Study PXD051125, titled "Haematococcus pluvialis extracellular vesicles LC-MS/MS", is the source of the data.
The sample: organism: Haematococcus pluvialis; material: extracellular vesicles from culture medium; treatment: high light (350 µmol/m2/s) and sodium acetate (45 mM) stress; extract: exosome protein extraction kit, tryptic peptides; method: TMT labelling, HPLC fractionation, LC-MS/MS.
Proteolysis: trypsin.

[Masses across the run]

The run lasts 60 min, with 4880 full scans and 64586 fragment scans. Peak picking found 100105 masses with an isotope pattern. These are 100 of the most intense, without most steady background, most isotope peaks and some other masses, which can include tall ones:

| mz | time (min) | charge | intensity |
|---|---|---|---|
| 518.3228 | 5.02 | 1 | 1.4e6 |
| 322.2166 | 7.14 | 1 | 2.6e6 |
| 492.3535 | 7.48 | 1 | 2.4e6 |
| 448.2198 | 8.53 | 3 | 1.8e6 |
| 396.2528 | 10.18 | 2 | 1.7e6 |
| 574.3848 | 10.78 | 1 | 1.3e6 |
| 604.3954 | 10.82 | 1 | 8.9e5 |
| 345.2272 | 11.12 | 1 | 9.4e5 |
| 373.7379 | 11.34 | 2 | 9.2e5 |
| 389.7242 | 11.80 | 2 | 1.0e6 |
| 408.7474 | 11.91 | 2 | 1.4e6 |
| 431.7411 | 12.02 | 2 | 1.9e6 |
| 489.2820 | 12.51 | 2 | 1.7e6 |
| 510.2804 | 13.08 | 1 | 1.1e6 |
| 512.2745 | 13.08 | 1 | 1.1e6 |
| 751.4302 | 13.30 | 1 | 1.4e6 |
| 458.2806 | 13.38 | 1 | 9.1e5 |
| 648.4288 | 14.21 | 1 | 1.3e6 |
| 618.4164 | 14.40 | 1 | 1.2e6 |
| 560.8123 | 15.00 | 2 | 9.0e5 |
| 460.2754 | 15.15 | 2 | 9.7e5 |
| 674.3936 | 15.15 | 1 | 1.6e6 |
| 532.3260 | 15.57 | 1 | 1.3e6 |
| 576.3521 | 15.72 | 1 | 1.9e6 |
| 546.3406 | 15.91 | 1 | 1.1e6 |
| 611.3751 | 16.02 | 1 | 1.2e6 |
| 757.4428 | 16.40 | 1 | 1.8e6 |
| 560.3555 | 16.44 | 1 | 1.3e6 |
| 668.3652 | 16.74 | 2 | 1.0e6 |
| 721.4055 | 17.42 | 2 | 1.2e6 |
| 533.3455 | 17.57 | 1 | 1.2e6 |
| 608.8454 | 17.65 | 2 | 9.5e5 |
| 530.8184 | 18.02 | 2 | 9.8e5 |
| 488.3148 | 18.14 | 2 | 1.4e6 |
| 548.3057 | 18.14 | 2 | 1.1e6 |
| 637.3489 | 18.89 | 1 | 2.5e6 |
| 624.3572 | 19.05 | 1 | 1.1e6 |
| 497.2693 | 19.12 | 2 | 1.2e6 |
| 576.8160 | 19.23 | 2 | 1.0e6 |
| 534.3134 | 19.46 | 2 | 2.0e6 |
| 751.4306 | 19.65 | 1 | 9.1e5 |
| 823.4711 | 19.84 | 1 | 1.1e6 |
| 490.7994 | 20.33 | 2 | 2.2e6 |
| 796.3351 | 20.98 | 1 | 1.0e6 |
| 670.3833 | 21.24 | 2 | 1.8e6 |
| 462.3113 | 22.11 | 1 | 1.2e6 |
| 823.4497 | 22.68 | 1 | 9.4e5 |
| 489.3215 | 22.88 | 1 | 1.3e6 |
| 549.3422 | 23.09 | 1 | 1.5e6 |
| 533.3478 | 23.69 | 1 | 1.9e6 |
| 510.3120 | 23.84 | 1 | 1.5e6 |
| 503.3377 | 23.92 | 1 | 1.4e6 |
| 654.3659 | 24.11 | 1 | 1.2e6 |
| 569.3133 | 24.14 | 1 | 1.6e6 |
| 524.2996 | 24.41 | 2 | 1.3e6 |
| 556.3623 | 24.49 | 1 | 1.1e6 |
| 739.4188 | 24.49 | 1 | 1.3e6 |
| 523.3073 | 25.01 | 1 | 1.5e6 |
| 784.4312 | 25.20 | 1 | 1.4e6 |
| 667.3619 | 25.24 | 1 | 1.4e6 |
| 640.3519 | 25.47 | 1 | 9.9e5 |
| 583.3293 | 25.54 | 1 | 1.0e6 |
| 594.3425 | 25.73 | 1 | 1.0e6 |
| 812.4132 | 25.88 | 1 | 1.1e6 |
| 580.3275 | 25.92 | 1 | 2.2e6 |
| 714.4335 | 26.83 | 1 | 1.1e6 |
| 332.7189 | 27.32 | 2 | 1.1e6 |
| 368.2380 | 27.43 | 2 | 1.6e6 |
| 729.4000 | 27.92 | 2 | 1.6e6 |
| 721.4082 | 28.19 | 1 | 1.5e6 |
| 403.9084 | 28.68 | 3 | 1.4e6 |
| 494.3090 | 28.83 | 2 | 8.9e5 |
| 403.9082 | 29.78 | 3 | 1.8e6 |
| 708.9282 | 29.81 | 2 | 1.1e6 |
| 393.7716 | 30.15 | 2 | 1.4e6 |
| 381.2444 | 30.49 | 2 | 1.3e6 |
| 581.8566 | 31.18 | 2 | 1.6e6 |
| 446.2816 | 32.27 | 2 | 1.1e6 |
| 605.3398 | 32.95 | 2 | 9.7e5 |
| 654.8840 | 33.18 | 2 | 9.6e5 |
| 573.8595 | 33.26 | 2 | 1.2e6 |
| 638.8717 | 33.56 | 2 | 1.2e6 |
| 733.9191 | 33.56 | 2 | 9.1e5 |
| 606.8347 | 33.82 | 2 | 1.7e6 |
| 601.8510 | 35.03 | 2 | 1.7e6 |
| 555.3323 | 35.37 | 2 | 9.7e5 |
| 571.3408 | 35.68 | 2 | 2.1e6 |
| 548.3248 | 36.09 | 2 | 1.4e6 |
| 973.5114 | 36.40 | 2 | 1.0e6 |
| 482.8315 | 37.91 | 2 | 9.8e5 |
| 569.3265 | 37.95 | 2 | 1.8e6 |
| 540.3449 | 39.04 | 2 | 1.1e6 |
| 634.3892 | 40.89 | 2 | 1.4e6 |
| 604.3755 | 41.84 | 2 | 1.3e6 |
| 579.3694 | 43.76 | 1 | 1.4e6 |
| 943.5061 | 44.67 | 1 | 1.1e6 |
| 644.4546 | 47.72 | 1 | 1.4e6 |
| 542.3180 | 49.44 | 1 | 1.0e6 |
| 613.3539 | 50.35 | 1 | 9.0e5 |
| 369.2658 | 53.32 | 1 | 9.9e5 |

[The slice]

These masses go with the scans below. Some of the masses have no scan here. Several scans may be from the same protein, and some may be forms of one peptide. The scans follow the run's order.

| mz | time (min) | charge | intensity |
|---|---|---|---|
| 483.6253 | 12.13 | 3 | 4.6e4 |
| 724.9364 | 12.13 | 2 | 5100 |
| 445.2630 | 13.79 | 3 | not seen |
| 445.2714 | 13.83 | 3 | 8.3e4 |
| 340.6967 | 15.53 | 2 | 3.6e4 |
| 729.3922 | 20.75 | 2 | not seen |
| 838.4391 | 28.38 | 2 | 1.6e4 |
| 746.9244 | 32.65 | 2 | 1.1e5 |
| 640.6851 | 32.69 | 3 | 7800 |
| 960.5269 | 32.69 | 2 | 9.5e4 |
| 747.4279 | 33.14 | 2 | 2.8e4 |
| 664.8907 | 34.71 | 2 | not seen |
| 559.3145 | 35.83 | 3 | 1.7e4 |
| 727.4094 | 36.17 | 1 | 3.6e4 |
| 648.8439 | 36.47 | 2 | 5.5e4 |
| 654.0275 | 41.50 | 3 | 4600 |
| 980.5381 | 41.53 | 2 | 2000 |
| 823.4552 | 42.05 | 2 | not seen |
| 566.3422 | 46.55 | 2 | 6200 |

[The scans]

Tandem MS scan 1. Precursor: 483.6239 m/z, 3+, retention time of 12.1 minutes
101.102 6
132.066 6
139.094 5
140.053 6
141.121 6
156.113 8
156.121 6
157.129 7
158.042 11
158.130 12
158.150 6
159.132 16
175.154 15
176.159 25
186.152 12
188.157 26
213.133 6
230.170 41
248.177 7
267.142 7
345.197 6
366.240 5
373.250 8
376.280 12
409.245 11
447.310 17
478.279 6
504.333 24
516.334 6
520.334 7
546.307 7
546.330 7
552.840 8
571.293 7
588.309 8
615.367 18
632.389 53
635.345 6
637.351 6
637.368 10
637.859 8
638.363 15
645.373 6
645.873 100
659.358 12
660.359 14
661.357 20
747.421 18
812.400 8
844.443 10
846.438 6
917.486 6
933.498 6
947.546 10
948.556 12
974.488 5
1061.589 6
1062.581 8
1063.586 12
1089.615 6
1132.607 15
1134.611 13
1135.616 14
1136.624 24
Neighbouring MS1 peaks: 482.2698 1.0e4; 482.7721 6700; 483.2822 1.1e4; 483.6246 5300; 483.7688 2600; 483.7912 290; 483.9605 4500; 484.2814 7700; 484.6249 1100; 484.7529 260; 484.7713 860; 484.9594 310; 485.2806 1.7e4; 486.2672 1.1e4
Labelled peaks:
y1 +K[TMT6plex]: 376.280
y2 +A: 447.310
y3 +G: 504.333
y4 +Q: 632.389
y5 +D: 747.421
y6(2+) +K[TMT6plex]: 552.840
b1 +[TMT6plex]-D: 345.197
b3(2+) +K[TMT6plex]D: 409.245
y4-17: 615.367
whole tag: 230.170
Top candidate: [TMT6plex]-DK[TMT6plex]DQGAK[TMT6plex]
Match confidence: very high
Source protein: Uncharacterized protein (HaLaN_12135, A0A699Z9M5, Haematococcus lacustris)

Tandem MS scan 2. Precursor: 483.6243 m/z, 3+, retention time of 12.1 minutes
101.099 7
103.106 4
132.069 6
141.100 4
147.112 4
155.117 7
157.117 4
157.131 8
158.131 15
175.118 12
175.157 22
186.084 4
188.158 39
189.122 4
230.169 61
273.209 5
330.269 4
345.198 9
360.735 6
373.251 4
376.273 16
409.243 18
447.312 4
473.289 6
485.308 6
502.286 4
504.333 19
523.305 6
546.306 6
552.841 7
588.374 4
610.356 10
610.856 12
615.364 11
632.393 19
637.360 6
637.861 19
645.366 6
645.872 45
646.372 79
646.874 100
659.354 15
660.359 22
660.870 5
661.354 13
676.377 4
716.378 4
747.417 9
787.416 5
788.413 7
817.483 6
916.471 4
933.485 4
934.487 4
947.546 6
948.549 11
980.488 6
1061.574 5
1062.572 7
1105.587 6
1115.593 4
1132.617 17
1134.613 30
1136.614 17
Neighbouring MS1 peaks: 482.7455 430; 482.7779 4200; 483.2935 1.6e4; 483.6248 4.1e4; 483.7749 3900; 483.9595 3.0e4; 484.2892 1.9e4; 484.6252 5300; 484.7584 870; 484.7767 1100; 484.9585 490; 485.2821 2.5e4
Same precursor as scan 1 and at about the same time. Shared peaks include that scan's b1, b3(2+), y1, y2, y3, y4, y5 and y6(2+).
Labelled peaks:
y1 +K[TMT6plex]: 376.273
y2 +A: 447.312
y3 +G: 504.333
y4 +Q: 632.393
y5 +D: 747.417
y6(2+) +K[TMT6plex]: 552.841
b1 +[TMT6plex]-D: 345.198
b3 +K[TMT6plex]D: 817.483
b3(2+): 409.243
y4-17: 615.364
whole tag: 230.169
Top candidate: [TMT6plex]-DK[TMT6plex]DQGAK[TMT6plex]
Match confidence: high
Source protein: Uncharacterized protein (HaLaN_12135, A0A699Z9M5, Haematococcus lacustris)

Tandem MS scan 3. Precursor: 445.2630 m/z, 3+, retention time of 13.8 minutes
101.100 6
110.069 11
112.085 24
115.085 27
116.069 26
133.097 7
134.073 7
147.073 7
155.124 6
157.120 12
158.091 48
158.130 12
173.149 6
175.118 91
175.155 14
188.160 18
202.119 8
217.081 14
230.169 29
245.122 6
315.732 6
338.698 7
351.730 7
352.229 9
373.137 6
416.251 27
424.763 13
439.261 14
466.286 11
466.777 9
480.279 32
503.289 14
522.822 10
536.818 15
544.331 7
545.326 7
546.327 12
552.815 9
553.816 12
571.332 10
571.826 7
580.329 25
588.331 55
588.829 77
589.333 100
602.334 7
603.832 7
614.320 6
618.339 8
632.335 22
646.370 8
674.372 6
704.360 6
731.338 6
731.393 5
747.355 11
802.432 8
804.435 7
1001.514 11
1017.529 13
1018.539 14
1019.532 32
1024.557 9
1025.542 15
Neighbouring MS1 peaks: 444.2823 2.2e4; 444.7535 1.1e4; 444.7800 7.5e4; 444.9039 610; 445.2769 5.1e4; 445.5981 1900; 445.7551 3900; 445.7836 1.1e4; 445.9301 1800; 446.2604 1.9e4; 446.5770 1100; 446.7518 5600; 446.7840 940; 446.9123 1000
Labelled peaks:
y1 +R: 175.118
y4 +QLS: 503.289
y5 +E: 632.335
y6 +D: 747.355
b2(2+) +[TMT6plex]-K[TMT6plex]D: 351.730
b3(2+) +E: 416.251
b4(2+) +Q: 480.279
b5(2+) +L: 536.818
b6(2+) +S: 580.329
y1-17: 158.091
y2-17: 245.122
y5-18: 614.320
b6-18(2+): 571.332
b6-17(2+): 571.826
precursor-18(3+): 439.261
imm. R-17: 112.085
whole tag: 230.169
Top candidate: [TMT6plex]-K[TMT6plex]DEQLSR
Match confidence: very high
Source protein: GYF domain-containing protein (HaLaN_03382, A0A699YNQ4, Haematococcus lacustris)

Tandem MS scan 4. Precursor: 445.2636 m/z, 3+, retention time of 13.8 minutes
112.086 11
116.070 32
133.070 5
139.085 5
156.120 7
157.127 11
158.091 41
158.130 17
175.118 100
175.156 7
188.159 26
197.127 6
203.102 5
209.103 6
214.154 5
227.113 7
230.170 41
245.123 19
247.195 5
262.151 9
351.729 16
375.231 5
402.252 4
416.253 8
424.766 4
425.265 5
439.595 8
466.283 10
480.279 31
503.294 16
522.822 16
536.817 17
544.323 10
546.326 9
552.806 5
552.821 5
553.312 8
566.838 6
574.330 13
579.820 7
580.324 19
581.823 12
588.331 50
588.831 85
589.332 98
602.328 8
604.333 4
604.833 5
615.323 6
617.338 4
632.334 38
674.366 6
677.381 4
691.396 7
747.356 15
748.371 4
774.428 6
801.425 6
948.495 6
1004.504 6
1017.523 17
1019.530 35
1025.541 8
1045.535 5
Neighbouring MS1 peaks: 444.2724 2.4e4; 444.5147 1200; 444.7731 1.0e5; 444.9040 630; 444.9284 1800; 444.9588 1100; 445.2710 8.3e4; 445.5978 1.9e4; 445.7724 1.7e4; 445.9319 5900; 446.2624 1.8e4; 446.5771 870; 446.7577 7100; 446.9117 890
The same precursor as scan 3 and at about the same time. Shared peaks include scan 3's b2(2+), b3(2+), b4(2+), b5(2+), y1, y4, y5 and y6.
Labelled peaks:
y1 +R: 175.118
y2 +S: 262.151
y3 +L: 375.231
y4 +Q: 503.294
y5 +E: 632.334
y6 +D: 747.356
b2(2+) +[TMT6plex]-K[TMT6plex]D: 351.729
b3(2+) +E: 416.253
b4(2+) +Q: 480.279
b5(2+) +L: 536.817
y1-17: 158.091
y2-17: 245.123
precursor-17(3+): 439.595
imm. R-17: 112.086
whole tag: 230.170
Top candidate: [TMT6plex]-K[TMT6plex]DEQLSR
Match confidence: very high
Source protein: GYF domain-containing protein (HaLaN_03382, A0A699YNQ4, Haematococcus lacustris)

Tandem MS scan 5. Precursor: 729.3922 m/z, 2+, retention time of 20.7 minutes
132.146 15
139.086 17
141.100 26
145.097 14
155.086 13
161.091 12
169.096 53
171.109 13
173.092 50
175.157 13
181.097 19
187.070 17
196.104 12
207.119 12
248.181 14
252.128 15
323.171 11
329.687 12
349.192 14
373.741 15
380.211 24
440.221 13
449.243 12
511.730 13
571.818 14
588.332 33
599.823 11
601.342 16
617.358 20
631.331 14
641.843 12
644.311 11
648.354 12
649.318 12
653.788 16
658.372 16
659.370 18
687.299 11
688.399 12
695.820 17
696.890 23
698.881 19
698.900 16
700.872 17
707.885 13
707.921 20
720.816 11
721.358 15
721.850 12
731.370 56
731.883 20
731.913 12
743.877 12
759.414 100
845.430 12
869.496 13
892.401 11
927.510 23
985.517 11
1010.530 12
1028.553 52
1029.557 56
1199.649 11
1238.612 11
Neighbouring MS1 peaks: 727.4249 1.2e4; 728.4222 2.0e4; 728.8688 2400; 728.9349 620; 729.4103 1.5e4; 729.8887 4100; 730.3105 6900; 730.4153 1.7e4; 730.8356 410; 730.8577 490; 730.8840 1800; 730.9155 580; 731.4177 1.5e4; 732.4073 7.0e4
Labelled peaks:
y2 +AA: 161.091
b6: 658.372
b7 +T: 759.414
b9 +PA: 927.510
b10 +T: 1028.553
b10-18: 1010.530
b10 13C: 1029.557
Top candidate: [TMT6plex]-GSAAAATPATPATAA
Match confidence: moderate
Source protein: GYF domain-containing protein (HaLaN_03382, A0A699YNQ4, Haematococcus lacustris), if the peptide is right

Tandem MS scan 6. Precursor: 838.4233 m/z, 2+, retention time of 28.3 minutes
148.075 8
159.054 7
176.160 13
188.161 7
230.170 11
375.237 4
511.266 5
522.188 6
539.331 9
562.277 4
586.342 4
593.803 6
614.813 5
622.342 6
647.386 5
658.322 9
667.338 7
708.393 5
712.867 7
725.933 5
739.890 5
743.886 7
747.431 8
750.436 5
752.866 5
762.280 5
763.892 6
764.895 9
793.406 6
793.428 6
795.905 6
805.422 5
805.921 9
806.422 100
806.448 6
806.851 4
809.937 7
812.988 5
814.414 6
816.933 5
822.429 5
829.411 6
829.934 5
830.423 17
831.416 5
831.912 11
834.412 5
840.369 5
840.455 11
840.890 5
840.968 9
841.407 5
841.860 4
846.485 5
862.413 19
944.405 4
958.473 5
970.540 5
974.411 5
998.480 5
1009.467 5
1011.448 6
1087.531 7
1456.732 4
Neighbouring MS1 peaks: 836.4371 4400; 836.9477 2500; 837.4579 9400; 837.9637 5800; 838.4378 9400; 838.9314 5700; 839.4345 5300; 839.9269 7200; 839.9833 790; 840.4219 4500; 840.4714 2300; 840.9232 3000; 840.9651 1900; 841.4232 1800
Labelled peaks:
y2 +YK[TMT6plex]: 539.331
y7: 1087.531
y8(2+) +V: 593.803
y9(2+) +E: 658.322
b6: 862.413
b7 +M[Oxidation]: 1009.467
y4-64: 750.436
y6-18: 998.480
precursor-64(2+): 806.422
precursor-18(2+): 829.411
whole tag: 230.170
Top candidate: [TMT6plex]-MEVASDM[Oxidation]QYK[TMT6plex]
Match confidence: high
Source protein: Pyruvate dehydrogenase E1 component subunit alpha (HaLaN_23778, A0A699ZUZ4, Haematococcus lacustris)

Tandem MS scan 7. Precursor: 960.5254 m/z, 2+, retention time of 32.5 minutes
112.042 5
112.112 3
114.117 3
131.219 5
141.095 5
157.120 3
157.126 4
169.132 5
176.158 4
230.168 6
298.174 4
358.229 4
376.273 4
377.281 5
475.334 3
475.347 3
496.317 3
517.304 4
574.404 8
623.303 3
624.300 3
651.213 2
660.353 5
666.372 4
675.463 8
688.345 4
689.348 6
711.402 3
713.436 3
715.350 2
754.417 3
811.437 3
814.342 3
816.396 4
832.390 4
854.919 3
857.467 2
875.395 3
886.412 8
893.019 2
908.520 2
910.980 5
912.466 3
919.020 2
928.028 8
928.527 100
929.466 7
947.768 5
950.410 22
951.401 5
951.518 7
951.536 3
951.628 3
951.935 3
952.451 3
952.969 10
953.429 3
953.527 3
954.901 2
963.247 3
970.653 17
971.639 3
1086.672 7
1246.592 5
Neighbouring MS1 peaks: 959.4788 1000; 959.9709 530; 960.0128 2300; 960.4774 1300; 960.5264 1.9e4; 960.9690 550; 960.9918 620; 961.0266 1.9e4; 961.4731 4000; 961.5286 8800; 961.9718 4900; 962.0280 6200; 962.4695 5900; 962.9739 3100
Labelled peaks:
y1 +K[TMT6plex]: 376.273
y2 +V: 475.347
y3 +V: 574.404
y4 +T: 675.463
y7 +PVV: 970.653
b2 +[TMT6plex]-AG: 358.229
b6: 688.345
b8 +M[Oxidation]D: 950.410
b8-64: 886.412
a6: 660.353
precursor-64(2+): 928.527
precursor-18(2+): 951.518
Top candidate: [TMT6plex]-AGGSADM[Oxidation]DPVVTVVK[TMT6plex]
Match confidence: very high
Source protein: Pyruvate kinase (HaLaN_06265, A0A699YWI6, Haematococcus lacustris)

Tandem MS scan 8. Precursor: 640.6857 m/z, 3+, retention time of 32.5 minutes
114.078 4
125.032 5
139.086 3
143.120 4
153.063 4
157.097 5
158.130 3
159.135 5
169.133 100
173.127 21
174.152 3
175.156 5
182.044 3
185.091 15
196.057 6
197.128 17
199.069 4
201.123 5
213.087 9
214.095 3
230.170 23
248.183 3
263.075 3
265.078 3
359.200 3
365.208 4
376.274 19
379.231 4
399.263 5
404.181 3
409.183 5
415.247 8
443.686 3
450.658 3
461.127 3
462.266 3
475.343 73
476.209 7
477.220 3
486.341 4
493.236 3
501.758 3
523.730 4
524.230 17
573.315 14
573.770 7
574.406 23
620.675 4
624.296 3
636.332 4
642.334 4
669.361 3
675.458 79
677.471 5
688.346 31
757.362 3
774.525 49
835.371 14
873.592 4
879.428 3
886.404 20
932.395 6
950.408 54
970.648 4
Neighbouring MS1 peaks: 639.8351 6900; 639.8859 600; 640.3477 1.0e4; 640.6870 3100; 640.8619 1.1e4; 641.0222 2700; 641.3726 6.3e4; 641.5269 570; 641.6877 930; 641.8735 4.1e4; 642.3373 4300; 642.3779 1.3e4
The same neutral mass as scan 7, in a different charge state and at about the same time. The peaks in common include that scan's b6, b8, y1, y2, y3, y4 and y7.
Labelled peaks:
y1 +K[TMT6plex]: 376.274
y2 +V: 475.343
y3 +V: 574.406
y4 +T: 675.458
y5 +V: 774.525
y6 +V: 873.592
y7 +P: 970.648
b3 +[TMT6plex]-AGG: 415.247
b5 +SA: 573.315
b6 +D: 688.346
b7 +M[Oxidation]: 835.371
b8 +D: 950.408
b8-64: 886.404
b8-18: 932.395
PV-28 internal: 169.133
VT-28 internal: 173.127
DP-28 internal: 185.091
PV internal: 197.128
VT internal: 201.123
DP internal: 213.087
whole tag: 230.170
Top candidate: [TMT6plex]-AGGSADM[Oxidation]DPVVTVVK[TMT6plex]
Match confidence: very high
Source protein: Pyruvate kinase (HaLaN_06265, A0A699YWI6, Haematococcus lacustris)

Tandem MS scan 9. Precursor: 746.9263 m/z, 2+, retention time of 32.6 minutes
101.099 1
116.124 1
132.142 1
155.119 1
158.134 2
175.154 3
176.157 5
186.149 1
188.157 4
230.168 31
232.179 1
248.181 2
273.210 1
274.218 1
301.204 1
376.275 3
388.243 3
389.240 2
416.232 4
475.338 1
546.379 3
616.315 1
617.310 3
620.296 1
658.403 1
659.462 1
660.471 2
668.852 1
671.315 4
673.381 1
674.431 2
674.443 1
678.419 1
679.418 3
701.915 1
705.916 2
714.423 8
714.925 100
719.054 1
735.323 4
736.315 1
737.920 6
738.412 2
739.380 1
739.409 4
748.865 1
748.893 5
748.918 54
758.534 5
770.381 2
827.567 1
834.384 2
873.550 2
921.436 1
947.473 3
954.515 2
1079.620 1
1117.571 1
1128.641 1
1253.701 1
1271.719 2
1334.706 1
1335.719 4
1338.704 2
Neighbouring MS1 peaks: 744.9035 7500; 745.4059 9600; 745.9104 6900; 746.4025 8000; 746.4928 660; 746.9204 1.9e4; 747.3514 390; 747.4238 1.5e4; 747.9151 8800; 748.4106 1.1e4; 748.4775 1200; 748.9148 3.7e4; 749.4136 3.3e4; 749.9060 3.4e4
Labelled peaks:
y1 +K[TMT6plex]: 376.275
y2 +V: 475.338
y3 +A: 546.379
y4 +L: 659.462
y5 +V: 758.534
y6 +D: 873.550
b1 +[TMT6plex]-A: 301.204
b2 +D: 416.232
b4 +GM[Oxidation]: 620.296
b5 +D: 735.323
b6 +V: 834.384
b7 +L: 947.473
b9 +AV: 1117.571
y9-64: 1128.641
b5-64: 671.315
b6-64: 770.381
a1: 273.210
a2: 388.243
precursor-64(2+): 714.925
precursor-18(2+): 737.920
precursor-17(2+): 738.412
whole tag: 230.168
Top candidate: [TMT6plex]-ADGM[Oxidation]DVLAVK[TMT6plex]
Match confidence: high
Source protein: Pyruvate dehydrogenase E1 component subunit alpha (HaLaN_23778, A0A699ZUZ4, Haematococcus lacustris)

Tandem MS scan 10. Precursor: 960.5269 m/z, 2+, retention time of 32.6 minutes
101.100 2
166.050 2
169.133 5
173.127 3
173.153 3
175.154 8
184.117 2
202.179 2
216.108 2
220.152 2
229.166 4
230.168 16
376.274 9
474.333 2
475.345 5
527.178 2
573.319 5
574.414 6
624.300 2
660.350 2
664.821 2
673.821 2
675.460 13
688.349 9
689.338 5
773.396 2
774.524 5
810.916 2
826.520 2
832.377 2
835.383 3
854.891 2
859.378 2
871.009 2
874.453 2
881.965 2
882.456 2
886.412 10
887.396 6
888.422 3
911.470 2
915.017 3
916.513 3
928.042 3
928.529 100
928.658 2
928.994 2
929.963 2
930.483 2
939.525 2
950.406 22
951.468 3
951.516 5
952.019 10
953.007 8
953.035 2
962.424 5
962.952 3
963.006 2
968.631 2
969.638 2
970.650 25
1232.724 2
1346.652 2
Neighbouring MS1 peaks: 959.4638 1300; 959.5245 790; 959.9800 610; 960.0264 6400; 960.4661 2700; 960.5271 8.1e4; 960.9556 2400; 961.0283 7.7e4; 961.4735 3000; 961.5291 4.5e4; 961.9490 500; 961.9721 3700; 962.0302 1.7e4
The same precursor as scan 7 and at about the same time. Recurring here: that scan's b6, b8, y1, y2, y3, y4 and y7.
Labelled peaks:
y1 +K[TMT6plex]: 376.274
y2 +V: 475.345
y3 +V: 574.414
y4 +T: 675.460
y5 +V: 774.524
y7 +PV: 970.650
y9 +M[Oxidation]D: 1232.724
b5: 573.319
b6 +D: 688.349
b7 +M[Oxidation]: 835.383
b8 +D: 950.406
b12: 1346.652
y13-17(2+): 773.396
b8-64: 886.412
a6: 660.350
precursor-64(2+): 928.529
precursor-18(2+): 951.516
precursor-17(2+): 952.019
whole tag: 230.168
Top candidate: [TMT6plex]-AGGSADM[Oxidation]DPVVTVVK[TMT6plex]
Match confidence: very high
Source protein: Pyruvate kinase (HaLaN_06265, A0A699YWI6, Haematococcus lacustris)

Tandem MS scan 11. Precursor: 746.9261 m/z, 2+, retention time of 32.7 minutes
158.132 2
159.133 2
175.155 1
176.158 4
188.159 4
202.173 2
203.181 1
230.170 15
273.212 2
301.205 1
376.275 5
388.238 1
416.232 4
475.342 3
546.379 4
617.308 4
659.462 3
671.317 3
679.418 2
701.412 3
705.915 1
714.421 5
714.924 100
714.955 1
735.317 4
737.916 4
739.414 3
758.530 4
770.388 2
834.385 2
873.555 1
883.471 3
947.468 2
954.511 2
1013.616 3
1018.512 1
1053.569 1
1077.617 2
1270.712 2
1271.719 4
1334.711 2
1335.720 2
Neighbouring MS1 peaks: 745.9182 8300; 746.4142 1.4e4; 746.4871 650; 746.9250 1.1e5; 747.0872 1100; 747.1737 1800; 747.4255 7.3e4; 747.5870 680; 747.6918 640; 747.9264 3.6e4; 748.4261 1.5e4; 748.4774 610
The same precursor as scan 9 and at about the same time. Shared peaks include that scan's b6, b7, y1, y2, y3, y4, y5 and y6.
Labelled peaks:
y1 +K[TMT6plex]: 376.275
y2 +V: 475.342
y3 +A: 546.379
y4 +L: 659.462
y5 +V: 758.530
y6 +D: 873.555
y8 +GM[Oxidation]: 1077.617
b1 +[TMT6plex]-A: 301.205
b2 +D: 416.232
b5 +GM[Oxidation]D: 735.317
b6 +V: 834.385
b7 +L: 947.468
b8 +A: 1018.512
y8-64: 1013.616
b5-64: 671.317
b6-64: 770.388
b7-64: 883.471
b8-64: 954.511
b9-64: 1053.569
a1: 273.212
a2: 388.238
precursor-64(2+): 714.924
precursor-18(2+): 737.916
whole tag: 230.170
Top candidate: [TMT6plex]-ADGM[Oxidation]DVLAVK[TMT6plex]
Match confidence: very high
Source protein: Pyruvate dehydrogenase E1 component subunit alpha (HaLaN_23778, A0A699ZUZ4, Haematococcus lacustris)

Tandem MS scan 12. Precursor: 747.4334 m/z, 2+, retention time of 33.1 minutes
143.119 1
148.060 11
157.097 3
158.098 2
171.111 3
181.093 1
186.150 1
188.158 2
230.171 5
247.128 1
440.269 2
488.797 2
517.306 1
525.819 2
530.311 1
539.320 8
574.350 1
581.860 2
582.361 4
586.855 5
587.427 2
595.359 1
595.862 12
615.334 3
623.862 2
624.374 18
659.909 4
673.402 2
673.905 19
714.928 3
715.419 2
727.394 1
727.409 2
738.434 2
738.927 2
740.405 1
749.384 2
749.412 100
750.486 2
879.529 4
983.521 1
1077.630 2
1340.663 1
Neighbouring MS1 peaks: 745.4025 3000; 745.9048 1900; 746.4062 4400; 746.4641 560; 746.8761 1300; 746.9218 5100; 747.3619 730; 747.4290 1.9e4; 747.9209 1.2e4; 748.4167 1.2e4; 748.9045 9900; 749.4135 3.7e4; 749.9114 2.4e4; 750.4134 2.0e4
Labelled peaks:
y1 +E: 148.060
y2 +V: 247.128
y6: 615.334
b1 +[TMT6plex]-K[TMT6plex]: 587.427
b2 +Y: 750.486
b3 +E: 879.529
b4(2+) +P: 488.797
b5 +T: 1077.630
b5(2+): 539.320
b6(2+) +I: 595.862
b7(2+) +G: 624.374
b8(2+) +V: 673.905
b5-18(2+): 530.311
b6-18(2+): 586.855
precursor-18(2+): 738.434
whole tag: 230.171
Top candidate: [TMT6plex]-K[TMT6plex]YEPTIGVE
Match confidence: very high
Source protein: GTP-binding nuclear protein (HaLaN_04686, A0A699YRH5, Haematococcus lacustris)

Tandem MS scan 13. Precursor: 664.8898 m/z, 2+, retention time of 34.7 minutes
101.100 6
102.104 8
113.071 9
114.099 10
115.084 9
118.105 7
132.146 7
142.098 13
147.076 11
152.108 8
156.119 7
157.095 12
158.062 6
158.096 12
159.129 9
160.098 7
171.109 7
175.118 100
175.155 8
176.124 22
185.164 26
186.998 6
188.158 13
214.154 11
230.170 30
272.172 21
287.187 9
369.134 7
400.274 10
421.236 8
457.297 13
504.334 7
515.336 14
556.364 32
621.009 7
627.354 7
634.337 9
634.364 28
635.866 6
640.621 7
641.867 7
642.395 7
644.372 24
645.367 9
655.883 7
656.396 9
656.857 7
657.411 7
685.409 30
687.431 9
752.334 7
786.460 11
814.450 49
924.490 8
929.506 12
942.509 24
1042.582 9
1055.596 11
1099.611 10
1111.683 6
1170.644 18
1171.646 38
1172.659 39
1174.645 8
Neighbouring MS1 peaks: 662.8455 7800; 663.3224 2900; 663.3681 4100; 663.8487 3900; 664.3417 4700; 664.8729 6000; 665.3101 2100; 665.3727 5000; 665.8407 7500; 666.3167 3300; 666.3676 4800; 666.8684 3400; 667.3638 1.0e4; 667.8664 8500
Labelled peaks:
y1 +R: 175.118
y4 +QLV: 515.336
y5 +E: 644.372
y8 +GVE: 929.506
y9 +L: 1042.582
b1 +[TMT6plex]-G: 287.187
b2 +L: 400.274
b3 +G: 457.297
b4 +V: 556.364
b5 +E: 685.409
b6 +E: 814.450
b7 +Q: 942.509
b8 +L: 1055.596
y5-17: 627.354
b7-18: 924.490
a5: 657.411
a6: 786.460
precursor-18(2+): 655.883
whole tag: 230.170
Top candidate: [TMT6plex]-GLGVEEQLVR
Match confidence: very high
Source protein: Uncharacterized protein (HaLaN_23522, A0A699ZT63, Haematococcus lacustris)

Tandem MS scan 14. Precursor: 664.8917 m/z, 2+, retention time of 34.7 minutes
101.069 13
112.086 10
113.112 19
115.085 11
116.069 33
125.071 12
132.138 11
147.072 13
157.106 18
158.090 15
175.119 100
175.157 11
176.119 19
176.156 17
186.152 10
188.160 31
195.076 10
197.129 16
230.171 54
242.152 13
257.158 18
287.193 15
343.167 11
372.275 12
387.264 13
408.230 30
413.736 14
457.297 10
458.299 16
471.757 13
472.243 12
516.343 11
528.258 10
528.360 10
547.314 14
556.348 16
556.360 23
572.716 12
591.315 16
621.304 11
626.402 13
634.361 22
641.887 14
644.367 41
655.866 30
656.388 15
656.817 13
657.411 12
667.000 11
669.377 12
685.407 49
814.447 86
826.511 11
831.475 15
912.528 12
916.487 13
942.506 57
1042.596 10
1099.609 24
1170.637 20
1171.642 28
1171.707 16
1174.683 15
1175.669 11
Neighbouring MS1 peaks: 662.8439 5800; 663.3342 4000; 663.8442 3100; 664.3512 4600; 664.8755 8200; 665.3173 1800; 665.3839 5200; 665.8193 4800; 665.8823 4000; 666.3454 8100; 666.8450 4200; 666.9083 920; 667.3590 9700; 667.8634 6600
The same precursor as scan 13 and at about the same time. Recurring here: scan 13's b3, b4, b5, b6, b7, y1, y5 and y9.
Labelled peaks:
y1 +R: 175.119
y3 +LV: 387.264
y5 +EQ: 644.367
y9: 1042.596
b1 +[TMT6plex]-G: 287.193
b3 +LG: 457.297
b4 +V: 556.360
b5 +E: 685.407
b6 +E: 814.447
b7 +Q: 942.506
y1-17: 158.090
y2-17: 257.158
a2: 372.275
a5: 657.411
precursor-17(2+): 656.388
imm. R-17: 112.086
whole tag: 230.171
Top candidate: [TMT6plex]-GLGVEEQLVR
Match confidence: very high
Source protein: Uncharacterized protein (HaLaN_23522, A0A699ZT63, Haematococcus lacustris)

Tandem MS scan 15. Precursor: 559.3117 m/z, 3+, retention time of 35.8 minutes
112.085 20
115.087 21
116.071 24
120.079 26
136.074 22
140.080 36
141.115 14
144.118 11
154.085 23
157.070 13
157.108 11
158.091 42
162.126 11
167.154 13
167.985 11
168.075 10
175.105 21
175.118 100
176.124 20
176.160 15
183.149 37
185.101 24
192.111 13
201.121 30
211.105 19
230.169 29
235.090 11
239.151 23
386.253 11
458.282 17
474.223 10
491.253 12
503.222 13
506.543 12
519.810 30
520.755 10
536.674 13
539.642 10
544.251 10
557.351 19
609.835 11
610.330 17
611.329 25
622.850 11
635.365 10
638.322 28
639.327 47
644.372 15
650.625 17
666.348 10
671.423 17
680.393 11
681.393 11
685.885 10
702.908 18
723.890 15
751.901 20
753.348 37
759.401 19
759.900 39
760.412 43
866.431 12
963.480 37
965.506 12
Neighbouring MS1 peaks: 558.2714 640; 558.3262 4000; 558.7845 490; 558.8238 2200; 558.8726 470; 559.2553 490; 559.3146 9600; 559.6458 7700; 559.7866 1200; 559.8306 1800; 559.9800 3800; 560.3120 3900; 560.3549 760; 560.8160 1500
Labelled peaks:
y1 +R: 175.118
y4 +TTN: 491.253
y5 +F: 638.322
y6 +D: 753.348
y7 +L: 866.431
y8 +P: 963.480
y10(2+) +VR: 609.835
b2 +[TMT6plex]-VE: 458.282
b3 +V: 557.351
b7(2+): 519.810
y1-18: 157.108
y1-17: 158.091
y4-17: 474.223
b9-17(2+): 635.365
b10-17(2+): 685.885
imm. R-17: 112.085
imm. F: 120.079
whole tag: 230.169
Top candidate: [TMT6plex]-VEVRPLDFTTNR
Match confidence: very high
Source protein: GTP-binding nuclear protein (HaLaN_04686, A0A699YRH5, Haematococcus lacustris)

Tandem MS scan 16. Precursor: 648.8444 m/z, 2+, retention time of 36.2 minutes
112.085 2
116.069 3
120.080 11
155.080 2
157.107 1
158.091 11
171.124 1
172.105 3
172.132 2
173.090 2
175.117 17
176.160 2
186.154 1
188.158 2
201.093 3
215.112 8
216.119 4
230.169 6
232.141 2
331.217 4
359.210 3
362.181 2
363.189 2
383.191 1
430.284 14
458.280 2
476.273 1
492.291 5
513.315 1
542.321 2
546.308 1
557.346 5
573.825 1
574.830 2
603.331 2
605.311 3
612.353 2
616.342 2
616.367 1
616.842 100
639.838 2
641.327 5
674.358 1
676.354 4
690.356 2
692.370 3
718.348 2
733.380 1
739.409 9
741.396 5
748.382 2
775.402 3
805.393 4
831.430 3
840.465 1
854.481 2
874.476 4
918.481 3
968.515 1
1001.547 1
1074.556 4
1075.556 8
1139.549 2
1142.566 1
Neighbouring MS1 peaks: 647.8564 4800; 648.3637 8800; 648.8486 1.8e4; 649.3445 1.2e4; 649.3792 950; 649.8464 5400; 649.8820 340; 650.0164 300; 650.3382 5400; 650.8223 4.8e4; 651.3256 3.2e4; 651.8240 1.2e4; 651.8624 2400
Labelled peaks:
y1 +R: 175.117
y2 +G: 232.141
y4 +LF: 492.291
y6 +AE: 692.370
b1 +[TMT6plex]-E: 359.210
b2 +V: 458.280
b3 +M[Oxidation]: 605.311
b4 +A: 676.354
b5 +E: 805.393
b6 +L: 918.481
y1-18: 157.107
y1-17: 158.091
y2-17: 215.112
y3-17: 362.181
y5-18: 603.331
y6-18: 674.358
y7-64: 775.402
y8-64: 874.476
b4-64: 612.353
b5-64: 741.396
b6-64: 854.481
b7-64: 1001.547
a1: 331.217
a2: 430.284
precursor-64(2+): 616.842
precursor-18(2+): 639.838
imm. R-17: 112.085
imm. F: 120.080
whole tag: 230.169
Top candidate: [TMT6plex]-EVM[Oxidation]AELFGR
Match confidence: very high
Source protein: Pyruvate dehydrogenase E1 component subunit alpha (HaLaN_23778, A0A699ZUZ4, Haematococcus lacustris)

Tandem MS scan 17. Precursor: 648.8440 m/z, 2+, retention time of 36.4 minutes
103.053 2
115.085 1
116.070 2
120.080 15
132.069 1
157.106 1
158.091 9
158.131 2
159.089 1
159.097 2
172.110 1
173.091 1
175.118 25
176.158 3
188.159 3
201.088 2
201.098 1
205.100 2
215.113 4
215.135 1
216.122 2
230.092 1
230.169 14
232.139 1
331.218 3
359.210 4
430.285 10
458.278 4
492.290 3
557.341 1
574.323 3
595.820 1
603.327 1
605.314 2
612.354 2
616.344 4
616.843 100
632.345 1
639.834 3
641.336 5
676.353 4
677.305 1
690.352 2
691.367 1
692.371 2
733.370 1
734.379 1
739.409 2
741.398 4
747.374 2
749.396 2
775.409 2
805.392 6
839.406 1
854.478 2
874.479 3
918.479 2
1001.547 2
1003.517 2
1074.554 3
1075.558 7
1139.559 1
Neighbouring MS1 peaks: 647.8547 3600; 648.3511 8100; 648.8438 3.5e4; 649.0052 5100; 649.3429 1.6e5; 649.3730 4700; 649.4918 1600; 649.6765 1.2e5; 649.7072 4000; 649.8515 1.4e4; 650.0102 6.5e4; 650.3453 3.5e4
Same precursor as scan 16 and at about the same time. Shared peaks include scan 16's b3, b4, b5, b6, y1, y2, y4 and y6.
Labelled peaks:
y1 +R: 175.118
y2 +G: 232.139
y4 +LF: 492.290
y6 +AE: 692.371
y7 +M[Oxidation]: 839.406
b1 +[TMT6plex]-E: 359.210
b2 +V: 458.278
b3 +M[Oxidation]: 605.314
b4 +A: 676.353
b5 +E: 805.392
b6 +L: 918.479
y1-18: 157.106
y1-17: 158.091
y2-17: 215.113
y5-18: 603.327
y7-64: 775.409
y8-64: 874.479
b4-64: 612.354
b5-64: 741.398
b6-64: 854.478
b7-64: 1001.547
a1: 331.218
a2: 430.285
precursor-64(2+): 616.843
precursor-18(2+): 639.834
imm. F: 120.080
whole tag: 230.169
Top candidate: [TMT6plex]-EVM[Oxidation]AELFGR
Match confidence: very high
Source protein: Pyruvate dehydrogenase E1 component subunit alpha (HaLaN_23778, A0A699ZUZ4, Haematococcus lacustris)

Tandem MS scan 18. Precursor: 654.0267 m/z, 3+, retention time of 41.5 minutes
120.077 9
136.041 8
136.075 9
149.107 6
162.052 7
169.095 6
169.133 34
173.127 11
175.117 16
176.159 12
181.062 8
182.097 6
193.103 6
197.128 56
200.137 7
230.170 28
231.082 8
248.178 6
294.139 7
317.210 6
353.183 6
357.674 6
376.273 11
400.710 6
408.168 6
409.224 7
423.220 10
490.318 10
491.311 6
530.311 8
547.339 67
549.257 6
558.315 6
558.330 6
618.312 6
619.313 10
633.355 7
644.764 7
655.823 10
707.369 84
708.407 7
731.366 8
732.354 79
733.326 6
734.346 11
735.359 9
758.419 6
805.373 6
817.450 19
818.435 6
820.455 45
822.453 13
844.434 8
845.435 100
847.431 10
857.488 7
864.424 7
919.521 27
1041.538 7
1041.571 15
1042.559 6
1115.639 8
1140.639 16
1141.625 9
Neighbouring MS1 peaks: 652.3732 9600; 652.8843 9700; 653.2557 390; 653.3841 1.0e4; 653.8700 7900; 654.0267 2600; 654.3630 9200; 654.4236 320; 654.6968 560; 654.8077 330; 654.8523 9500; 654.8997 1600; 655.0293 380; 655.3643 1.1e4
Labelled peaks:
y1 +K[TMT6plex]: 376.273
y2 +N: 490.318
y3 +G: 547.339
y4 +C[Carbamidomethyl]: 707.369
y5 +L: 820.455
y6 +V: 919.521
y8 +PV: 1115.639
y8(2+): 558.330
b3 +[TMT6plex]-VC[Carbamidomethyl]E: 618.312
b4 +N: 732.354
b5 +I: 845.435
b7 +PV: 1041.571
b8 +V: 1140.639
y3-17: 530.311
PV-28 internal: 169.133
PV internal: 197.128
whole tag: 230.170
Top candidate: [TMT6plex]-VC[Carbamidomethyl]ENIPVVLC[Carbamidomethyl]GNK[TMT6plex]
Match confidence: very high
Source protein: GTP-binding nuclear protein (HaLaN_04686, A0A699YRH5, Haematococcus lacustris)

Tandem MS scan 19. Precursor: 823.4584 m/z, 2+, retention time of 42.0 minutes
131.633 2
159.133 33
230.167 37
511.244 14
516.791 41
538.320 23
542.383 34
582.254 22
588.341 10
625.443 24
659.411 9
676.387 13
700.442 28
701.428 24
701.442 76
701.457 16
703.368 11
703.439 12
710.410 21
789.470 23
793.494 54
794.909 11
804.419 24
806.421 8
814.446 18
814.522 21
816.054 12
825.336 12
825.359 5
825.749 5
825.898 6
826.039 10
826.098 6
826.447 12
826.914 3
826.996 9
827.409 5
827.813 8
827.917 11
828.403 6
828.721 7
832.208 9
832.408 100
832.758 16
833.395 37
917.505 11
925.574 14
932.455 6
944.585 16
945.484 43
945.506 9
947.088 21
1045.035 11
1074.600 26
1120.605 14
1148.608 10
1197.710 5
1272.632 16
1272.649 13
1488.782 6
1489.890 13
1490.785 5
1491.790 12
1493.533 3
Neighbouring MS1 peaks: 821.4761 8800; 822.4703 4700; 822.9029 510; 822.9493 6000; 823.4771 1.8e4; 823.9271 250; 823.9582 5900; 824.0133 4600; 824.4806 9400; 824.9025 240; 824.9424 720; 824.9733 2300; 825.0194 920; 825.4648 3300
Labelled peaks:
y4: 701.442
y5 +I: 814.522
y7 +ME: 1074.600
b5: 703.368
b6 +E: 832.408
b7 +I: 945.484
y6-18: 925.574
precursor-18(2+): 814.446
Top candidate: [TMT6plex]-GDLGMEIPVEK[TMT6plex]
Match confidence: high
Source protein: Pyruvate kinase (HaLaN_06265, A0A699YWI6, Haematococcus lacustris)

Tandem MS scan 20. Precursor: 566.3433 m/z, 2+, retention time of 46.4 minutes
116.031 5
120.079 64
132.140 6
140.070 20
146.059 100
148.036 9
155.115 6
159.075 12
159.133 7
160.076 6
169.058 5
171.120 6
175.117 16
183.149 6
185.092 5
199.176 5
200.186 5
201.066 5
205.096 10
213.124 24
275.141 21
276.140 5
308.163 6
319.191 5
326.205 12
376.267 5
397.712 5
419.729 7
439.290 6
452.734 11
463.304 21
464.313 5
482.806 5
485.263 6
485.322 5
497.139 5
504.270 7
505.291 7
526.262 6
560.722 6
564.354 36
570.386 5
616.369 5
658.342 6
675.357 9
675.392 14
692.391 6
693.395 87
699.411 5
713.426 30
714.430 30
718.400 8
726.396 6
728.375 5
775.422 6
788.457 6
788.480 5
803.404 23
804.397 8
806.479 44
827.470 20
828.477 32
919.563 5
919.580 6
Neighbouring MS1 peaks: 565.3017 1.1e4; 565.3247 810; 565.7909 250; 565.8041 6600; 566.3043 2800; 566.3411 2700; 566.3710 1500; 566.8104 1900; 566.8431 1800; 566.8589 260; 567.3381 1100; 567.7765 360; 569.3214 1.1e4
Labelled peaks:
y2 +SK[TMT6plex]: 463.304
y3 +T: 564.354
y4 +E: 693.395
y5 +L: 806.479
y6 +L: 919.563
b2 +[Acetyl]-AV: 213.124
b3 +L: 326.205
b4 +L: 439.290
y4-18: 675.392
Top candidate: [Acetyl]-AVLLETSK[TMT6plex]
Match confidence: very high
Source protein: PPIase cyclophilin-type domain-containing protein (HaLaN_00196, A0A699Y8M1, Haematococcus lacustris)

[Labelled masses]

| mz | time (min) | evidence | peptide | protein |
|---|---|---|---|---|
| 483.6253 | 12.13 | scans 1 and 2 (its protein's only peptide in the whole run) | [TMT6plex]-DK[TMT6plex]DQGAK[TMT6plex] | Uncharacterized protein (A0A699Z9M5) (rests on one peptide) |
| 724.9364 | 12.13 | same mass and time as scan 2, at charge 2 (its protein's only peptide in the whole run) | [TMT6plex]-DK[TMT6plex]DQGAK[TMT6plex] | Uncharacterized protein (A0A699Z9M5) (rests on one peptide) |
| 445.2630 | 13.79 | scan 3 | [TMT6plex]-K[TMT6plex]DEQLSR | GYF domain-containing protein (A0A699YNQ4) |
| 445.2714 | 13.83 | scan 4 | [TMT6plex]-K[TMT6plex]DEQLSR | GYF domain-containing protein (A0A699YNQ4) |
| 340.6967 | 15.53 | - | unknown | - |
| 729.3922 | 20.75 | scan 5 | [TMT6plex]-GSAAAATPATPATAA (uncertain) | GYF domain-containing protein (A0A699YNQ4), if the peptide is right |
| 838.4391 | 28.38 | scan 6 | [TMT6plex]-MEVASDM[Oxidation]QYK[TMT6plex] | Pyruvate dehydrogenase E1 component subunit alpha (A0A699ZUZ4) |
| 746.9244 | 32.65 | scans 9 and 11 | [TMT6plex]-ADGM[Oxidation]DVLAVK[TMT6plex] | Pyruvate dehydrogenase E1 component subunit alpha (A0A699ZUZ4) |
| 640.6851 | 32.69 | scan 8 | [TMT6plex]-AGGSADM[Oxidation]DPVVTVVK[TMT6plex] | Pyruvate kinase (A0A699YWI6) |
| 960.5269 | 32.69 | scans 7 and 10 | [TMT6plex]-AGGSADM[Oxidation]DPVVTVVK[TMT6plex] | Pyruvate kinase (A0A699YWI6) |
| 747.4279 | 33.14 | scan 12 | [TMT6plex]-K[TMT6plex]YEPTIGVE | GTP-binding nuclear protein (A0A699YRH5) |
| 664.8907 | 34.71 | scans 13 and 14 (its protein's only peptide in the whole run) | [TMT6plex]-GLGVEEQLVR | Uncharacterized protein (A0A699ZT63) (rests on one peptide) |
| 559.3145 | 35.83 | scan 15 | [TMT6plex]-VEVRPLDFTTNR | GTP-binding nuclear protein (A0A699YRH5) |
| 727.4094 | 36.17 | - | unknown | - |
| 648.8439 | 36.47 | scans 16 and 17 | [TMT6plex]-EVM[Oxidation]AELFGR | Pyruvate dehydrogenase E1 component subunit alpha (A0A699ZUZ4) |
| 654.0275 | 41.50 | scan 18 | [TMT6plex]-VC[Carbamidomethyl]ENIPVVLC[Carbamidomethyl]GNK[TMT6plex] | GTP-binding nuclear protein (A0A699YRH5) |
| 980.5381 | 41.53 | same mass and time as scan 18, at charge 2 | [TMT6plex]-VC[Carbamidomethyl]ENIPVVLC[Carbamidomethyl]GNK[TMT6plex] | GTP-binding nuclear protein (A0A699YRH5) |
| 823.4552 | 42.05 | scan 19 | [TMT6plex]-GDLGMEIPVEK[TMT6plex] | Pyruvate kinase (A0A699YWI6) |
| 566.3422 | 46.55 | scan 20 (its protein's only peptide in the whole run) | [Acetyl]-AVLLETSK[TMT6plex] | PPIase cyclophilin-type domain-containing protein (A0A699Y8M1) (rests on one peptide) |

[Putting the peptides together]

- Scans 6, 9, 11, 16 and 17: 3 peptides of Pyruvate dehydrogenase E1 component subunit alpha (HaLaN_23778, A0A699ZUZ4, Haematococcus lacustris). These scans cover residues 71-80, 130-138 and 253-262 of its 392 residues.
- Scans 7, 8, 10 and 19: 2 peptides of Pyruvate kinase (HaLaN_06265, A0A699YWI6, Haematococcus lacustris). These scans cover residues 458-472 and 1298-1308 of its 1401 residues.
- Scans 12, 15 and 18: 3 peptides of GTP-binding nuclear protein (HaLaN_04686, A0A699YRH5, Haematococcus lacustris). These scans cover residues 42-60 and 115-127 of its 214 residues.